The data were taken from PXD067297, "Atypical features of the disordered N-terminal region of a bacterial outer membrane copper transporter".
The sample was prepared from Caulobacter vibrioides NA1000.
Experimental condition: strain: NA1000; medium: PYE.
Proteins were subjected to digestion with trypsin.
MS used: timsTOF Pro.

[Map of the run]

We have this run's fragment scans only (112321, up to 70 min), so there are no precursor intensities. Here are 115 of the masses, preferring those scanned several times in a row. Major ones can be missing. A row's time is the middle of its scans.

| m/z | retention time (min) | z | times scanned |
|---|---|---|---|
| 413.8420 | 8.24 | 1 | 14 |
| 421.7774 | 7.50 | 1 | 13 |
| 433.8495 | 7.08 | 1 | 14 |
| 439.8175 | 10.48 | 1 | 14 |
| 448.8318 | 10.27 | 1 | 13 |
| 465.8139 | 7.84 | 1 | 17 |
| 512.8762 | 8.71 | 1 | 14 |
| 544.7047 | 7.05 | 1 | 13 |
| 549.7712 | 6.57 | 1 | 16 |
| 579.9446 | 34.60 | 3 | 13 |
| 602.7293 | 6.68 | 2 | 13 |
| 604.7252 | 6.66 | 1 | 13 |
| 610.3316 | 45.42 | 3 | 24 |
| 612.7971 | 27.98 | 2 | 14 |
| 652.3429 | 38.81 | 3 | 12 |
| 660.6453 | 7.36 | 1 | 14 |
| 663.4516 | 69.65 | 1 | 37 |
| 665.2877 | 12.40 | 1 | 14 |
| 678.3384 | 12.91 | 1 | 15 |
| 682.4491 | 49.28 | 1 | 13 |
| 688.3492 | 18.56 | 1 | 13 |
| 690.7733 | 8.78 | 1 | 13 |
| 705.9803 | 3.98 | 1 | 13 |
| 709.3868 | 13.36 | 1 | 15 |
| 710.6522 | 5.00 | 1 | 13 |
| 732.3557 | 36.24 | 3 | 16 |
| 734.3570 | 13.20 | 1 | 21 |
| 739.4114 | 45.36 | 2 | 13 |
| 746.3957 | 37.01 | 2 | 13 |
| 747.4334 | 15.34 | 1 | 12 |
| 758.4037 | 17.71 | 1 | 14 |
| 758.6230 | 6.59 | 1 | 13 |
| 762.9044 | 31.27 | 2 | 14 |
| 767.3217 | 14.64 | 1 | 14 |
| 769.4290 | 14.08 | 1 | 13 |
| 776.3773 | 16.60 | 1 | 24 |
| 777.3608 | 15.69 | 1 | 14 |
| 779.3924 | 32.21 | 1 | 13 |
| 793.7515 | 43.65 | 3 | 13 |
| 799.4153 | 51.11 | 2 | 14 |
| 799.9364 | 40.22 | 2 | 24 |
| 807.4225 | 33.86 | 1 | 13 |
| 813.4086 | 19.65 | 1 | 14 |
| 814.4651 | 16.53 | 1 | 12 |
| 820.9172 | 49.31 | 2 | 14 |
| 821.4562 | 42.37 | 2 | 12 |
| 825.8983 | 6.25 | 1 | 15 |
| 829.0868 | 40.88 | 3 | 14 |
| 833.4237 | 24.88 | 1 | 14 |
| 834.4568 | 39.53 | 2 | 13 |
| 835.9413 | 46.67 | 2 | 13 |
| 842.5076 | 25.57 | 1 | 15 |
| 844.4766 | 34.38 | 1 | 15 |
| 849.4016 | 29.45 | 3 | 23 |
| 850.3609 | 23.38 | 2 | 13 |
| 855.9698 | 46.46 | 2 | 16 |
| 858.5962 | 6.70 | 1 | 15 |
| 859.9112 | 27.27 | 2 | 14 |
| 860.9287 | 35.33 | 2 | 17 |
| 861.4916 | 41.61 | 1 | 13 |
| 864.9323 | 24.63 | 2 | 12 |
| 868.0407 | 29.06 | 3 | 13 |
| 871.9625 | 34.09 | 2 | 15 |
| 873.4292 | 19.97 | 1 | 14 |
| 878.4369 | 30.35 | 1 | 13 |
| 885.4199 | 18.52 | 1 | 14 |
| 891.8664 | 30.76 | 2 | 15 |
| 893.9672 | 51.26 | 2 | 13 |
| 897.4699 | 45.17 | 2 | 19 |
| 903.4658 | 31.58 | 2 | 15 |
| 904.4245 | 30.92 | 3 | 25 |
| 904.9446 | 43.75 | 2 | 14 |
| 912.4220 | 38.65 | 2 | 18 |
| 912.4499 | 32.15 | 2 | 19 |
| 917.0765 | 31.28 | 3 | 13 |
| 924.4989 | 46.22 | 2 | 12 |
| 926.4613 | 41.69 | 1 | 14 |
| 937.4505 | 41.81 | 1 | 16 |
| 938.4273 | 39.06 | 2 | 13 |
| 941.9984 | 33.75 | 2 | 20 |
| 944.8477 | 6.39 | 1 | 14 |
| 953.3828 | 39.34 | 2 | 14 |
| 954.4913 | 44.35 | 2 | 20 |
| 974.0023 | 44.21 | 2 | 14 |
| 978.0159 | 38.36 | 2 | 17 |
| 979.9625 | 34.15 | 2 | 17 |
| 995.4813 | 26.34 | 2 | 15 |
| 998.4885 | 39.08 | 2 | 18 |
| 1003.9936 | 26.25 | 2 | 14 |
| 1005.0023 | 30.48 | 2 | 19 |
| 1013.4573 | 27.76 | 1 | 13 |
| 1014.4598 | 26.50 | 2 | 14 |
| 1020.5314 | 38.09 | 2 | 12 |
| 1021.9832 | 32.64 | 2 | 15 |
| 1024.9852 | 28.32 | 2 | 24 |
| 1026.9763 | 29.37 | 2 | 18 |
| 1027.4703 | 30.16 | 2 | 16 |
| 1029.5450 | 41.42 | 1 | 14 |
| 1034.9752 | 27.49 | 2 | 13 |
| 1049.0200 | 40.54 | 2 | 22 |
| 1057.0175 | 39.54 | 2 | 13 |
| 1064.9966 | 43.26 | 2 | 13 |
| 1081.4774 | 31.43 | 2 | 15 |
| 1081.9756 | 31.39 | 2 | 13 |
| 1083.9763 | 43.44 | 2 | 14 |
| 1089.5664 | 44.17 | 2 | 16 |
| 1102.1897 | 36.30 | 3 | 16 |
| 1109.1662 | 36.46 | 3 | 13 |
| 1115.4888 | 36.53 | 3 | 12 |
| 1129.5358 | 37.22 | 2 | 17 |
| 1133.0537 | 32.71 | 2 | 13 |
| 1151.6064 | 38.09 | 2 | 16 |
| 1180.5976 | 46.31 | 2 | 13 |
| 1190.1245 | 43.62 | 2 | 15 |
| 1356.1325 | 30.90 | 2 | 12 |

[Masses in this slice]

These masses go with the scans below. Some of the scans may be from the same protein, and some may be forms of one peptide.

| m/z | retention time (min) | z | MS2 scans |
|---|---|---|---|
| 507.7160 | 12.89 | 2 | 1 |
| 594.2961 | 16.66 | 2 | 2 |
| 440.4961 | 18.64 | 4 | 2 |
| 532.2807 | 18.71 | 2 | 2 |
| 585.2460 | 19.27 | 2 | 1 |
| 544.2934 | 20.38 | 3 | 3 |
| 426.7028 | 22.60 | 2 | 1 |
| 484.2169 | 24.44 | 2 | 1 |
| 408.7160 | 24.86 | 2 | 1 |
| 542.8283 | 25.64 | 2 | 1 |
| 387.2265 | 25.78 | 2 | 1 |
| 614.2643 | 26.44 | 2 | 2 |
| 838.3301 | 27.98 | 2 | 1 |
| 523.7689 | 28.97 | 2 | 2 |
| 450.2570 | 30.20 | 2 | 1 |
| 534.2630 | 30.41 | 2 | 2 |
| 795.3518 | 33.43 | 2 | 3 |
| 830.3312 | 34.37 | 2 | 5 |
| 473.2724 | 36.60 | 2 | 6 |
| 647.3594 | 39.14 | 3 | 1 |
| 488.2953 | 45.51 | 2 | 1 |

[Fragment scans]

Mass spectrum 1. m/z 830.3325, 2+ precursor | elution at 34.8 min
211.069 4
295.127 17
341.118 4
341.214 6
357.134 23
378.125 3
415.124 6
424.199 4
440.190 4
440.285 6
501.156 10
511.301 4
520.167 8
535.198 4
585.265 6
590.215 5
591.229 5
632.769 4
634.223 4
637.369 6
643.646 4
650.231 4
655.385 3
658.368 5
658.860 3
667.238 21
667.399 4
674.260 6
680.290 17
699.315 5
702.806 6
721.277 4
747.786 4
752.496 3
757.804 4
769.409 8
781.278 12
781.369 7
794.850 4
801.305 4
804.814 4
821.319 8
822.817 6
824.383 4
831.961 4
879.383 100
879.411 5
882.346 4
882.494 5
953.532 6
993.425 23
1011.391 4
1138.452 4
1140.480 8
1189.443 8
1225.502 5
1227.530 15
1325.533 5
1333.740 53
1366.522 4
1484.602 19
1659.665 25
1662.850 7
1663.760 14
Peak assignments:
295.127 y2
879.383 y7
440.190 y7^2+
993.425 y8
1140.480 y9
1227.530 y10
520.167 b5
667.238 b6
781.278 b7
415.124 b4-18
674.260 b12-18^2+
747.786 b13-18^2+
821.319 precursor-18^2+
378.125 DDF internal
ID: ADDMSFNPTRDDFE (favoured)
Protein: 30S ribosomal protein S1 (CCNA_03702, A0A0H3CCW5), if the peptide is right

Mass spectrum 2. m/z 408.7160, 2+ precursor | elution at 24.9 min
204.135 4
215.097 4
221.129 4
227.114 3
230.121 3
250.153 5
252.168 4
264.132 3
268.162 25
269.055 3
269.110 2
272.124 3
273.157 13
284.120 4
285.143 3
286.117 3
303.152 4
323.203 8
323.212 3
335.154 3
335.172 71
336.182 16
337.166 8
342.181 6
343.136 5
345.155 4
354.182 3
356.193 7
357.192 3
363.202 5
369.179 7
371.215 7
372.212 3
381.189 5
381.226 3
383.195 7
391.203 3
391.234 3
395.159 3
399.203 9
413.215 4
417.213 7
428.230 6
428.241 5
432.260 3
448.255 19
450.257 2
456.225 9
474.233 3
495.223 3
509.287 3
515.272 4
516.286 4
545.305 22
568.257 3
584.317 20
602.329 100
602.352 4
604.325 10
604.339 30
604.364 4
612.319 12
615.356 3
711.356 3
Peak assignments:
204.135 y2
335.172 y3
448.255 y4
545.305 y5
273.157 y5^2+
602.329 y6
215.097 b2
272.124 b3
369.179 b4
268.162 GPL internal
342.181 PLM internal
399.203 GPLM internal
ID: DVGPLMGK (secure)
Protein: 30S ribosomal protein S1 (CCNA_03702, A0A0H3CCW5)

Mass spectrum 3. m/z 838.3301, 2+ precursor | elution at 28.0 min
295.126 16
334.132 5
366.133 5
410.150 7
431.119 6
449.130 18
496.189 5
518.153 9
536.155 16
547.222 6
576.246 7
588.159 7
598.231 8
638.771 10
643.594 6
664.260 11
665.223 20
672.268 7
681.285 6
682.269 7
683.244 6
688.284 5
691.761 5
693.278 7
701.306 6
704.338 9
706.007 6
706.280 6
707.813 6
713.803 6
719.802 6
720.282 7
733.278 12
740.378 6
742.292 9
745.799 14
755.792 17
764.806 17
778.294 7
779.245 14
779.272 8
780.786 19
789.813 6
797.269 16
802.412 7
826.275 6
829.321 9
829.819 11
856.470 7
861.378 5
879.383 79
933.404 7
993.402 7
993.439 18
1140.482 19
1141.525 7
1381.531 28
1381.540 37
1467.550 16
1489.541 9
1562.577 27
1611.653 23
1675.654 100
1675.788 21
Peak assignments:
295.126 y2
410.150 y3
681.285 y5
879.383 y7
993.439 y8
1140.482 y9
449.130 b4
536.155 b5
683.244 b6
797.269 b7
576.246 b10^2+
1381.531 b12
764.806 b13^2+
664.260 y5-17
861.378 y7-18
431.119 b4-18
518.153 b5-18
665.223 b6-18
733.278 b7-64
779.272 b7-18
682.269 b12-18^2+
755.792 b13-18^2+
829.321 precursor-18^2+
829.819 precursor-17^2+
1675.654 precursor
ID: ADDM[Oxidation]SFNPTRDDFE (secure)
Protein: 30S ribosomal protein S1 (CCNA_03702, A0A0H3CCW5)

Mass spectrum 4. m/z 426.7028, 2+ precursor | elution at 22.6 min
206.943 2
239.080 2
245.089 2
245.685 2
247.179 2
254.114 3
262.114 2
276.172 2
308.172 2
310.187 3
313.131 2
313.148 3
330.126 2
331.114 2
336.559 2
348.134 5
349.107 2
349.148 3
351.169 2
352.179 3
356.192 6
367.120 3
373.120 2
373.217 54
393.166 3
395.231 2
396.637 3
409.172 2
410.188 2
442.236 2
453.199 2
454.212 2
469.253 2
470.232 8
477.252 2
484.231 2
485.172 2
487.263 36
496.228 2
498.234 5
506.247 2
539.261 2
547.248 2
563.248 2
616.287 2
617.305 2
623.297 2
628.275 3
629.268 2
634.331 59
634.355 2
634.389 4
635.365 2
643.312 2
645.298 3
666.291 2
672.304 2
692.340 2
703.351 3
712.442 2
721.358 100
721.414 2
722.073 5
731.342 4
Peak assignments:
276.172 y2
373.217 y3
487.263 y4
634.331 y5
721.358 y6
356.192 y3-17
469.253 y4-18
470.232 y4-17
617.305 y5-17
703.351 y6-18
352.179 y6-18^2+
348.134 b3-18
349.148 SFN internal
ID: MSFNPTR (secure)
Protein: 30S ribosomal protein S1 (CCNA_03702, A0A0H3CCW5)

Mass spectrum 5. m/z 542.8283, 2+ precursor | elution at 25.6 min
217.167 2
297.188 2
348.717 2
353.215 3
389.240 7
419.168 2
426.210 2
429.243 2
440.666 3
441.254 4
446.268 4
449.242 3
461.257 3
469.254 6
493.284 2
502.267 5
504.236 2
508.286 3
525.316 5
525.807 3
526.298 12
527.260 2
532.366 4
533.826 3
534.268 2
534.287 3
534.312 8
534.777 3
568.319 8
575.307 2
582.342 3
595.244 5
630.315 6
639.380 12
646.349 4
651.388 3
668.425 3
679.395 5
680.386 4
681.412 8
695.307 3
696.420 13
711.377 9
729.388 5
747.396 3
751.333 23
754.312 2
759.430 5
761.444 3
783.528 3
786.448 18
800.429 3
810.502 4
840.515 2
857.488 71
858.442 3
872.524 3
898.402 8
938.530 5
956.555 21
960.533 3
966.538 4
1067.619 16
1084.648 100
Peak assignments:
389.240 y3
526.298 y4
639.380 y5
786.448 y6
857.488 y7
429.243 y7^2+
956.555 y8
446.268 b4
696.420 b6
348.717 b6^2+
508.286 y4-18
679.395 b6-17
461.257 b8-17^2+
668.425 a6
533.826 precursor-18^2+
534.312 precursor-17^2+
1084.648 precursor
469.254 AFLH internal
ID: KVAFLHLEK (secure)
Protein: Adenosylhomocysteinase (ahcY, Q9ABH0)

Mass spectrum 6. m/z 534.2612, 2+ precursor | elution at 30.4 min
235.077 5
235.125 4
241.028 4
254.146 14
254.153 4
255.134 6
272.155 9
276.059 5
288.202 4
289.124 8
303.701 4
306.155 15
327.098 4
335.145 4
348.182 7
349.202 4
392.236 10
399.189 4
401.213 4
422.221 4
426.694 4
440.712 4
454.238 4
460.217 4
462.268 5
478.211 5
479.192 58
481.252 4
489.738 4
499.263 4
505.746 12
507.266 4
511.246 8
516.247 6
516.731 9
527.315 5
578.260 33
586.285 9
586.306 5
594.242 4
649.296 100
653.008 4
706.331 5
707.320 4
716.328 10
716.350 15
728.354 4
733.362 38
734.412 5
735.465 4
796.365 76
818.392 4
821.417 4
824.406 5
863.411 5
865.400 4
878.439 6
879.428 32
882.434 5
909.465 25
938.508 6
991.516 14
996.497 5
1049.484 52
Peak assignments:
479.192 y4
578.260 y5
649.296 y6
796.365 y7
489.738 y9-18^2+
254.153 b3-18
401.213 b4-18
478.211 FAVC[Carbamidomethyl] internal
ID: ASLFAVC[Carbamidomethyl]DGK (secure)
Protein: Phosphoribosylamine--glycine ligase (purD, Q9ABD2)

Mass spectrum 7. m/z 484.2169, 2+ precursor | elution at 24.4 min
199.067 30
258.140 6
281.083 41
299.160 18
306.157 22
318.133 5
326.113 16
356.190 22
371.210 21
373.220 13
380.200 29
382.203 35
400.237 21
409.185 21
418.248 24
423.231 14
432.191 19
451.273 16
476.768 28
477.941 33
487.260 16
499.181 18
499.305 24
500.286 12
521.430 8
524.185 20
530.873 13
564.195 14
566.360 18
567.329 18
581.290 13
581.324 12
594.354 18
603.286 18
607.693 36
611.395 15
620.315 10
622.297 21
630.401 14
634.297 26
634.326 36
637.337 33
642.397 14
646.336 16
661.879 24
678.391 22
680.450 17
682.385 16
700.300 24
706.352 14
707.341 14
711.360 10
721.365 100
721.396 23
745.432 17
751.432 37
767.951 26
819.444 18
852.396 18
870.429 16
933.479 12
Relative to scan 4, the neutral mass is about 115.03 Da heavier. Shared peaks include that scan's y3, y4, y5 and y6.
Peak assignments:
373.220 y3
487.260 y4
634.326 y5
721.365 y6
852.396 y7
356.190 y3-17
ID: DMSFNPTR (secure)
Protein: 30S ribosomal protein S1 (CCNA_03702, A0A0H3CCW5)

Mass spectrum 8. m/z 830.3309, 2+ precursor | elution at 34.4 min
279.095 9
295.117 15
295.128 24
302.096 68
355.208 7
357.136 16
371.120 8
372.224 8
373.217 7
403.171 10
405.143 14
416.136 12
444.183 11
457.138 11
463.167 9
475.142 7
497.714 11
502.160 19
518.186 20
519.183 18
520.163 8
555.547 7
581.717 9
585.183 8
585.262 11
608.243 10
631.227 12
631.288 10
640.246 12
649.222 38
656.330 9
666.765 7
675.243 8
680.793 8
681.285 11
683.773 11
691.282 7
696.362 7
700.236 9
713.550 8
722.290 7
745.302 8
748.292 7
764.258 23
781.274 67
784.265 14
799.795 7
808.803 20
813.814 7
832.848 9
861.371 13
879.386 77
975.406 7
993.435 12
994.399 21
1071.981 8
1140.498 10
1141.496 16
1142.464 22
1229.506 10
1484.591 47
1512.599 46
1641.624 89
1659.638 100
Relative to scan 3, this peptide measures about 16.00 Da lighter. Shared peaks include that scan's y2, y5, y7, y8 and y9. Moved by the same mass: scan 3's b5 to 520.163, b7 to 781.274.
Peak assignments:
295.128 y2
681.285 y5
879.386 y7
993.435 y8
1140.498 y9
302.096 b3
520.163 b5
781.274 b7
1512.599 b13
861.371 y7-18
975.406 y8-18
502.160 b5-18
649.222 b6-18
764.258 b7-17
748.292 b13-17^2+
355.208 PTR internal
585.262 PTRDD internal
ID: ADDMSFNPTRDDFE (secure)
Protein: 30S ribosomal protein S1 (CCNA_03702, A0A0H3CCW5)

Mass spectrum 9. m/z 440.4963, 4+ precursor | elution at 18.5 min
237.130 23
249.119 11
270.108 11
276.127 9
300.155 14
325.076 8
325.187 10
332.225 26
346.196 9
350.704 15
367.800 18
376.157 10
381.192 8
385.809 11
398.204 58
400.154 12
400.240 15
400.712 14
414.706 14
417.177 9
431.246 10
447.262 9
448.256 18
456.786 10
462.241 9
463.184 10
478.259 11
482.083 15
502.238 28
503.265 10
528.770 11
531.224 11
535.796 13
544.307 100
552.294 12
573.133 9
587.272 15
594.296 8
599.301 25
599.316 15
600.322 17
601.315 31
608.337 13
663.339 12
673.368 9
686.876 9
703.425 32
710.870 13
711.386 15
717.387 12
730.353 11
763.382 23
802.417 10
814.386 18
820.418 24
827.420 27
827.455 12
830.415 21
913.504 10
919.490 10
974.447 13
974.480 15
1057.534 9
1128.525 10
Peak assignments:
332.225 y3
447.262 y4
544.307 y5
346.196 y6^2+
820.418 y7
919.490 y8
528.770 y9^2+
710.870 y12^2+
703.425 b6
608.337 b10^2+
673.368 y6-18
802.417 y7-18
270.108 PDG internal
325.187 PQV internal
398.204 PDGK internal
417.177 FPDG internal
599.301 PQVHH internal
ID: IKPQVHHVEFPDGKK (secure)
Protein: Adenosylhomocysteinase (ahcY, Q9ABH0)

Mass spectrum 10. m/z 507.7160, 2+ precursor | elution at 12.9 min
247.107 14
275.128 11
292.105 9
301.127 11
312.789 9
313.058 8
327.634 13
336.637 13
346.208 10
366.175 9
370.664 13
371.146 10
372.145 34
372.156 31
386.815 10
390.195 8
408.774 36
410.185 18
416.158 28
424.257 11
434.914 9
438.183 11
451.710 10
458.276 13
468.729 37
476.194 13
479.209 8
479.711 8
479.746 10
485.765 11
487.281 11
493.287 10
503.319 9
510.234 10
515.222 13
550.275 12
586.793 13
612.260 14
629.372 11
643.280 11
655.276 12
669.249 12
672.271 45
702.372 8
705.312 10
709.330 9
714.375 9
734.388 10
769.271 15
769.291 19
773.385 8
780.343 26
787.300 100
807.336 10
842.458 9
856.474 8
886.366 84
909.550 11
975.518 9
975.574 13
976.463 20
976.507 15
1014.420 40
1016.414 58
Peak assignments:
372.156 y3
672.271 y5
336.637 y5^2+
787.300 y6
886.366 y7
479.209 y8^2+
643.280 b6
780.343 b7
327.634 y5-18^2+
769.291 y6-18
1014.420 precursor
416.158 DYH internal
515.222 VDYH internal
479.711 y8^2+ iso1
ID: GAVDYHHSE (secure)
Protein: Magnesium and cobalt efflux protein corB (CCNA_03112, A0A0H3CDZ1)

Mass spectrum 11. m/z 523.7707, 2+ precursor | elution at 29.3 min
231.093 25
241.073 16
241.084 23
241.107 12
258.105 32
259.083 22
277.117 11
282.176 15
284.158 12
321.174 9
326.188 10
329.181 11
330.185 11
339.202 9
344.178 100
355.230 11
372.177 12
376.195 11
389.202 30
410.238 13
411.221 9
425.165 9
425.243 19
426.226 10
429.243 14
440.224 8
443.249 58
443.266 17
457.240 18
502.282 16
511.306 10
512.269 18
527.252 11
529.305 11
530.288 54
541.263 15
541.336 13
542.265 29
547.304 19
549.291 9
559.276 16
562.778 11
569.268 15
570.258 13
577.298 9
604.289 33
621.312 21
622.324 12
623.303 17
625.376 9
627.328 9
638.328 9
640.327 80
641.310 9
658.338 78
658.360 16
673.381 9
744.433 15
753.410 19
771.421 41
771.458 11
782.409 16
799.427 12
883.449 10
Peak assignments:
389.202 y3
604.289 y5
231.093 b2
344.178 b3
443.249 b4
530.288 b5
658.338 b6
771.421 b7
258.105 y2-18
372.177 y3-17
799.427 y7-17
425.243 b4-18
512.269 b5-18
640.327 b6-18
641.310 b6-17
753.410 b7-18
502.282 a5
329.181 SQL internal
457.240 SQLQ internal
ID: TELVSQLQE (secure)
Protein: 30S ribosomal protein S1 (CCNA_03702, A0A0H3CCW5)

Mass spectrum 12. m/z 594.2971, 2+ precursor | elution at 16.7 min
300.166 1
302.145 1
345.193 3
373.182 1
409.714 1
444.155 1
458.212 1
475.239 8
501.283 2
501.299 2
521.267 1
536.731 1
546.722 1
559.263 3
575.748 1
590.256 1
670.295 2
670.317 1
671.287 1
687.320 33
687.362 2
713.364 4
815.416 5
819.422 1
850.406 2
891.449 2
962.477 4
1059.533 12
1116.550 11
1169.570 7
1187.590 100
Peak assignments:
475.239 y3
687.320 y5
815.416 y6
962.477 y7
1059.533 y8
1116.550 y9
373.182 b4
501.283 b5
713.364 b7
850.406 b8
458.212 y3-17
670.295 y5-17
521.267 y8-18^2+
345.193 a4
1187.590 precursor
ID: AGPFKPDHYR (secure)
Protein: Adenosylhomocysteinase (ahcY, Q9ABH0)

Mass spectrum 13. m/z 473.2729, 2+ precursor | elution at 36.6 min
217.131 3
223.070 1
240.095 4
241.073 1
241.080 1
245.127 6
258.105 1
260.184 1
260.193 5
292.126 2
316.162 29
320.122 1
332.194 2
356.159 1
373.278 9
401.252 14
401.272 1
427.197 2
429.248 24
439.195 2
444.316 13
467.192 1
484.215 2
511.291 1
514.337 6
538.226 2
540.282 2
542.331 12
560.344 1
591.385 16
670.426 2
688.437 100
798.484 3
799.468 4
Peak assignments:
260.193 y2
373.278 y3
444.316 y4
591.385 y5
688.437 y6
258.105 b2
799.468 y7-17
240.095 b2-18
241.080 b2-17
484.215 b4-18
217.131 PF-28 internal
245.127 PF internal
316.162 PFA internal
332.194 FAI internal
429.248 PFAI internal
542.331 PFAIL internal
ID: EQPFAILK (secure)
Protein: 30S ribosomal protein S1 (CCNA_03702, A0A0H3CCW5)

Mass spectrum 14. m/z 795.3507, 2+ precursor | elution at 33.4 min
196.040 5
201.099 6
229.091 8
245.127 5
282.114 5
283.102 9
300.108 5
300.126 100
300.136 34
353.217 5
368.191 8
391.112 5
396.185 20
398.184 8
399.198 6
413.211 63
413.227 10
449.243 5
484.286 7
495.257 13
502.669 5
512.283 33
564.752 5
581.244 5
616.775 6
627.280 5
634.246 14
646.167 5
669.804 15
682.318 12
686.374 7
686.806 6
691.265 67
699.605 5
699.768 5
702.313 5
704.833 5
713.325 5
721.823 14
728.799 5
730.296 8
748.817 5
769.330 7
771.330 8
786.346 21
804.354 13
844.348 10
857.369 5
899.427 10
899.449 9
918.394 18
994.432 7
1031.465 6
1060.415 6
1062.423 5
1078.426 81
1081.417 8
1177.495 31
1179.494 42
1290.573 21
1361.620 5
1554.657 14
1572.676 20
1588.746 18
Peak assignments:
634.246 y5
691.265 y6
804.354 y7
918.394 y8
1078.426 y9
1177.495 y10
1290.573 y11
1361.620 y12
229.091 b2
300.126 b3
413.211 b4
512.283 b5
786.346 b7
899.449 b8
721.823 b13^2+
1060.415 y9-18
283.102 b3-17
396.185 b4-17
495.257 b5-17
769.330 b7-17
669.804 b12-17^2+
713.325 b13-17^2+
201.099 a2
484.286 a5
ID: NNAIVC[Carbamidomethyl]NIGHFDSE (secure)
Protein: Adenosylhomocysteinase (ahcY, Q9ABH0)

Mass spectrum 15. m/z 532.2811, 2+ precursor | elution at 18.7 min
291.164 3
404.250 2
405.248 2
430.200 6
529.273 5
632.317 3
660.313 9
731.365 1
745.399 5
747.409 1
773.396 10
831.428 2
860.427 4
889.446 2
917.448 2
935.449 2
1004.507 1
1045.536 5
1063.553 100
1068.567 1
Peak assignments:
291.164 y3
404.250 y4
430.200 b4
529.273 b5
660.313 b6
773.396 b7
860.427 b8
917.448 b9
889.446 y9-18
632.317 a6
745.399 a7
1063.553 precursor
ID: RGTDVMLSGK (secure)
Protein: Adenosylhomocysteinase (ahcY, Q9ABH0)

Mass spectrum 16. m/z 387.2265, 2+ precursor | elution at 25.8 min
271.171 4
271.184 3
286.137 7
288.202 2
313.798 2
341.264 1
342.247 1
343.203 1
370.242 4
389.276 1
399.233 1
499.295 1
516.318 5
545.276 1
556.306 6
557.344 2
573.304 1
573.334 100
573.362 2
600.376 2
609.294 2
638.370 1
Peak assignments: nothing assigned
ID: unassigned

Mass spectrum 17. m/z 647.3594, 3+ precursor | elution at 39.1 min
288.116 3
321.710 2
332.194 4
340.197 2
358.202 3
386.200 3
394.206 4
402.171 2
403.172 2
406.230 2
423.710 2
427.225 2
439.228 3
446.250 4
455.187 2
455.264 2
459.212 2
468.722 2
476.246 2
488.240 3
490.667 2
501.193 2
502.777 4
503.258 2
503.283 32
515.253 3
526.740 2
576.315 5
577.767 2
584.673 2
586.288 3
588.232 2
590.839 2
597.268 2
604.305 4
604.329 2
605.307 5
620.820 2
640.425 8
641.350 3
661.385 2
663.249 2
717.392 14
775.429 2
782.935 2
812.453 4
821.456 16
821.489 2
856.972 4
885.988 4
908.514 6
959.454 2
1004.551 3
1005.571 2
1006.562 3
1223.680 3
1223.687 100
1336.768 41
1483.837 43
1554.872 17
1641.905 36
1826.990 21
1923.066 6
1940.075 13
Peak assignments:
640.425 y5
1223.687 y11
1336.768 y12
1483.837 y13
1554.872 y14
1641.905 y15
821.456 y15^2+
856.972 y16^2+
1826.990 y18
386.200 b5
604.305 b7
717.392 b8
812.453 y15-18^2+
439.228 b6-18
576.315 a7
1940.075 precursor
332.194 AFL internal
ID: LGGASAFLPGSQVDIRPVR (probable)
Protein: 30S ribosomal protein S1 (CCNA_03702, A0A0H3CCW5)

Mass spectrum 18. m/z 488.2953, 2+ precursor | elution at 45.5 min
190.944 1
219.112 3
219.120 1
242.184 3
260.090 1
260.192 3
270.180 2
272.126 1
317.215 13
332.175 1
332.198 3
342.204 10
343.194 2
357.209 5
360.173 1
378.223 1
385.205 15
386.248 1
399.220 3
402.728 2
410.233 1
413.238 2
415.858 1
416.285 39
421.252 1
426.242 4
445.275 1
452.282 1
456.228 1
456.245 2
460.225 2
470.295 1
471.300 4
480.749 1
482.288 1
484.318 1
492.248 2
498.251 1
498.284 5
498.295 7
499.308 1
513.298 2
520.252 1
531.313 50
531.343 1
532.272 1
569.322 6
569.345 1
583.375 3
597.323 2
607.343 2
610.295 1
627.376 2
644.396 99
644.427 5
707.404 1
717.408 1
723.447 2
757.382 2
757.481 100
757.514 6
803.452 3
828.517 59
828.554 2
Peak assignments:
260.192 y2
317.215 y3
416.285 y4
531.313 y5
644.396 y6
757.481 y7
828.517 y8
219.112 b2
332.198 b3
445.275 b4
242.184 y2-18
513.298 y5-18
627.376 y6-17
270.180 VGL internal
342.204 IID internal
385.205 IDVG internal
413.238 AIID internal
ID: FAIIDVGLK (secure)
Protein: 30S ribosomal protein S1 (CCNA_03702, A0A0H3CCW5)

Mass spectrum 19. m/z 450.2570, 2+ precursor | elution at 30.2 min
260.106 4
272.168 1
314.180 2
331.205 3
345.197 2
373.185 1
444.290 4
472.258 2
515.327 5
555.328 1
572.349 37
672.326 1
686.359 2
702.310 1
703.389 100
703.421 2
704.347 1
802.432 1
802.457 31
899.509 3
Peak assignments:
331.205 y3
444.290 y4
515.327 y5
572.349 y6
703.389 y7
802.457 y8
314.180 y3-17
686.359 y7-17
899.509 precursor
260.106 MGA internal
ID: PVMGAIVGR (secure)
Protein: 30S ribosomal protein S1 (CCNA_03702, A0A0H3CCW5)

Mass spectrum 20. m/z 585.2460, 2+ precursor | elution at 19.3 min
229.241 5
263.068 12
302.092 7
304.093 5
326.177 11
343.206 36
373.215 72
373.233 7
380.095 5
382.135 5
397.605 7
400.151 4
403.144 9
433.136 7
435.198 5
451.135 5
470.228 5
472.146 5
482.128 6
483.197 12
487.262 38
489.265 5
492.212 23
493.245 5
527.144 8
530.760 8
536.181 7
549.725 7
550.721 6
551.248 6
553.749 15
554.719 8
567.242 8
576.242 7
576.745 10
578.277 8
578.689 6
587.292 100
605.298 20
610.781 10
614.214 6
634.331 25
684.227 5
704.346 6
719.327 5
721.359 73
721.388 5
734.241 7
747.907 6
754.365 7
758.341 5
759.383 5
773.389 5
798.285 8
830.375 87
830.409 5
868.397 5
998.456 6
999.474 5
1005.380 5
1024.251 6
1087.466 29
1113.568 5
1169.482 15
Against scan 7, the neutral mass is about 202.06 Da heavier. The peaks in common include scan 7's y3, y4, y5 and y6.
Peak assignments:
373.215 y3
487.262 y4
634.331 y5
721.359 y6
868.397 y7
492.212 y8^2+
549.725 y9^2+
302.092 b3
470.228 y4-17
704.346 y6-17
576.242 precursor-18^2+
576.745 precursor-17^2+
1169.482 precursor
ID: ADDM[Oxidation]SFNPTR (secure)
Protein: 30S ribosomal protein S1 (CCNA_03702, A0A0H3CCW5)

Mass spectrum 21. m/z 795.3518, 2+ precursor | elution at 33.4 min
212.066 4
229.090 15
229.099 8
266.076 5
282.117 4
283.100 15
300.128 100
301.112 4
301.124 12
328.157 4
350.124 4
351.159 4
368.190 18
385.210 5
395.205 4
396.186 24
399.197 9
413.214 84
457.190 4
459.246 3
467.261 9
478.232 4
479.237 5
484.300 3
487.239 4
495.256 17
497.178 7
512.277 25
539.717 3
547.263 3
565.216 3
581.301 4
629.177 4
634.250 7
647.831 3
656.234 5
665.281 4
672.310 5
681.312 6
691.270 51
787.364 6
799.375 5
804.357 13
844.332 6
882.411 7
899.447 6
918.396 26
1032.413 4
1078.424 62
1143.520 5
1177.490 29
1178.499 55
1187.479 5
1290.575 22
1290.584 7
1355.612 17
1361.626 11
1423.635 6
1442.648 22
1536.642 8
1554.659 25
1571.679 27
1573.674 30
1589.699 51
The same precursor as scan 14 and at about the same time. The peaks in common include that scan's y5, y6, y7, y8, y9, y10, y11 and y12.
Peak assignments:
350.124 y3
497.178 y4
634.250 y5
691.270 y6
804.357 y7
918.396 y8
1078.424 y9
539.717 y9^2+
1177.490 y10
1290.575 y11
1361.626 y12
681.312 y12^2+
229.090 b2
300.128 b3
413.214 b4
512.277 b5
672.310 b6
899.447 b8
547.263 b10^2+
1355.612 b12
1442.648 b13
212.066 b2-17
282.117 b3-18
283.100 b3-17
395.205 b4-18
396.186 b4-17
495.256 b5-17
882.411 b8-17
1589.699 precursor
ID: NNAIVC[Carbamidomethyl]NIGHFDSE (secure)
Protein: Adenosylhomocysteinase (ahcY, Q9ABH0)

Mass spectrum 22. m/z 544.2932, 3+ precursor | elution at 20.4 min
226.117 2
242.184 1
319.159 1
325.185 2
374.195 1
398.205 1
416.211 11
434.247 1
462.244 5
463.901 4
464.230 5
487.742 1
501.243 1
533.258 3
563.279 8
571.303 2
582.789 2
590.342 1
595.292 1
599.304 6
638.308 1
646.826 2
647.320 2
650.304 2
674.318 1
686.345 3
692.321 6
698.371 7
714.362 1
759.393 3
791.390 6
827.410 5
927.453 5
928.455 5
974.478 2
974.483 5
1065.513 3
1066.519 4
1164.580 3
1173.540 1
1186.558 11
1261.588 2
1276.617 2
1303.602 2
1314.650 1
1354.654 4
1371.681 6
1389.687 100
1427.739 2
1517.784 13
Relative to scan 9, this peptide measures about 128.10 Da lighter. Shifted by that mass, divided by the ion's charge: that scan's y4 to 319.159 (y3 here), y5 to 416.211 (y4 here), y7 to 692.321 (y6 here), y8 to 791.390 (y7 here), y12^2+ to 646.826 (y11^2+ here).
Peak assignments:
319.159 y3
416.211 y4
563.279 y5
692.321 y6
791.390 y7
928.455 y8
1065.513 y9
533.258 y9^2+
1164.580 y10
582.789 y10^2+
646.826 y11^2+
1389.687 y12
463.901 y12^3+
1517.784 y13
759.393 y13^2+
242.184 b2
1427.739 b12
714.362 b12^2+
398.205 y4-18
674.318 y6-18
638.308 y11-17^2+
1371.681 y12-18
686.345 y12-18^2+
226.117 PQ internal
325.185 PQV internal
374.195 VHH internal
462.244 PQVH internal
599.304 PQVHH internal
698.371 PQVHHV internal
ID: IKPQVHHVEFPDGK (secure)
Protein: Adenosylhomocysteinase (ahcY, Q9ABH0)

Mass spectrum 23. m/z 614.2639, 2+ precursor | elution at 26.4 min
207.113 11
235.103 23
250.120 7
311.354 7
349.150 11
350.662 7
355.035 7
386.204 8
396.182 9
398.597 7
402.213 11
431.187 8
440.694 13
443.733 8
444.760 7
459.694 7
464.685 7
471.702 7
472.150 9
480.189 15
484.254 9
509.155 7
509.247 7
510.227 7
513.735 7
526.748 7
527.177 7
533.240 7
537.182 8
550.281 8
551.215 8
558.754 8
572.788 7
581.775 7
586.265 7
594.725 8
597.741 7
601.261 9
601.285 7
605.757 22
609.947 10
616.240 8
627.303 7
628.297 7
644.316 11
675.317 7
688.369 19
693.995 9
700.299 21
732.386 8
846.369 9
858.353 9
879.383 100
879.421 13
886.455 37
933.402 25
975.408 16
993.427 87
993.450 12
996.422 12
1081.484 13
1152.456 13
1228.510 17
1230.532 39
Peak assignments:
879.383 y7
993.427 y8
349.150 b3
933.402 b8
431.187 y7-18^2+
975.408 y8-18
207.113 a2
605.757 precursor-17^2+
ID: SFNPTRDDFE (uncertain)
Protein: 30S ribosomal protein S1 (CCNA_03702, A0A0H3CCW5), if the peptide is right

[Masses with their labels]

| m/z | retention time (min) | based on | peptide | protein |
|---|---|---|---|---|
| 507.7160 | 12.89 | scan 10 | GAVDYHHSE | Magnesium and cobalt efflux protein corB (A0A0H3CDZ1) |
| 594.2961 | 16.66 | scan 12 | AGPFKPDHYR | ahcY |
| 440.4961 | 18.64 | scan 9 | IKPQVHHVEFPDGKK | ahcY |
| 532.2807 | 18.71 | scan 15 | RGTDVMLSGK | ahcY |
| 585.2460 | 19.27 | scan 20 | ADDM[Oxidation]SFNPTR | 30S ribosomal protein S1 (A0A0H3CCW5) |
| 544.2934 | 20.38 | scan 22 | IKPQVHHVEFPDGK | ahcY |
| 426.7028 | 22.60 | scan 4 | MSFNPTR | 30S ribosomal protein S1 (A0A0H3CCW5) |
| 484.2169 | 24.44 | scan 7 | DMSFNPTR | 30S ribosomal protein S1 (A0A0H3CCW5) |
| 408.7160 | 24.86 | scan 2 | DVGPLMGK | 30S ribosomal protein S1 (A0A0H3CCW5) |
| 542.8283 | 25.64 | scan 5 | KVAFLHLEK | ahcY |
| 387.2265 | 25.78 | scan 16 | unassigned | - |
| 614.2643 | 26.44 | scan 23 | SFNPTRDDFE (only a guess) | 30S ribosomal protein S1 (A0A0H3CCW5), if the peptide is right |
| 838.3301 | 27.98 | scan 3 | ADDM[Oxidation]SFNPTRDDFE | 30S ribosomal protein S1 (A0A0H3CCW5) |
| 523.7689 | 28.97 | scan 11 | TELVSQLQE | 30S ribosomal protein S1 (A0A0H3CCW5) |
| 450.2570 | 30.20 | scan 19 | PVMGAIVGR | 30S ribosomal protein S1 (A0A0H3CCW5) |
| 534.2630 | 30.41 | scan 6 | ASLFAVC[Carbamidomethyl]DGK | purD |
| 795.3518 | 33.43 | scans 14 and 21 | NNAIVC[Carbamidomethyl]NIGHFDSE | ahcY |
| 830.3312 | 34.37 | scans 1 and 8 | ADDMSFNPTRDDFE | 30S ribosomal protein S1 (A0A0H3CCW5) |
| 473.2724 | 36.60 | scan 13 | EQPFAILK | 30S ribosomal protein S1 (A0A0H3CCW5) |
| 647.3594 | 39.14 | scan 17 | LGGASAFLPGSQVDIRPVR | 30S ribosomal protein S1 (A0A0H3CCW5) |
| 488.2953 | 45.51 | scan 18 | FAIIDVGLK | 30S ribosomal protein S1 (A0A0H3CCW5) |

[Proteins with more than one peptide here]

- Scans 2, 3, 4, 7, 8, 11, 13, 17, 18, 19 and 20: 10 peptides of 30S ribosomal protein S1 (CCNA_03702, A0A0H3CCW5). These scans cover residues 2-15, 44-52, 117-125, 134-168 and 193-201 of its 569 residues. Scans 1 and 23 may belong here too.
- Scans 5, 9, 12, 14, 15, 21 and 22: 6 peptides of Adenosylhomocysteinase (ahcY, Q9ABH0). These scans cover residues 238-247, 325-338, 352-366, 424-432 and 453-462 of its 463 residues.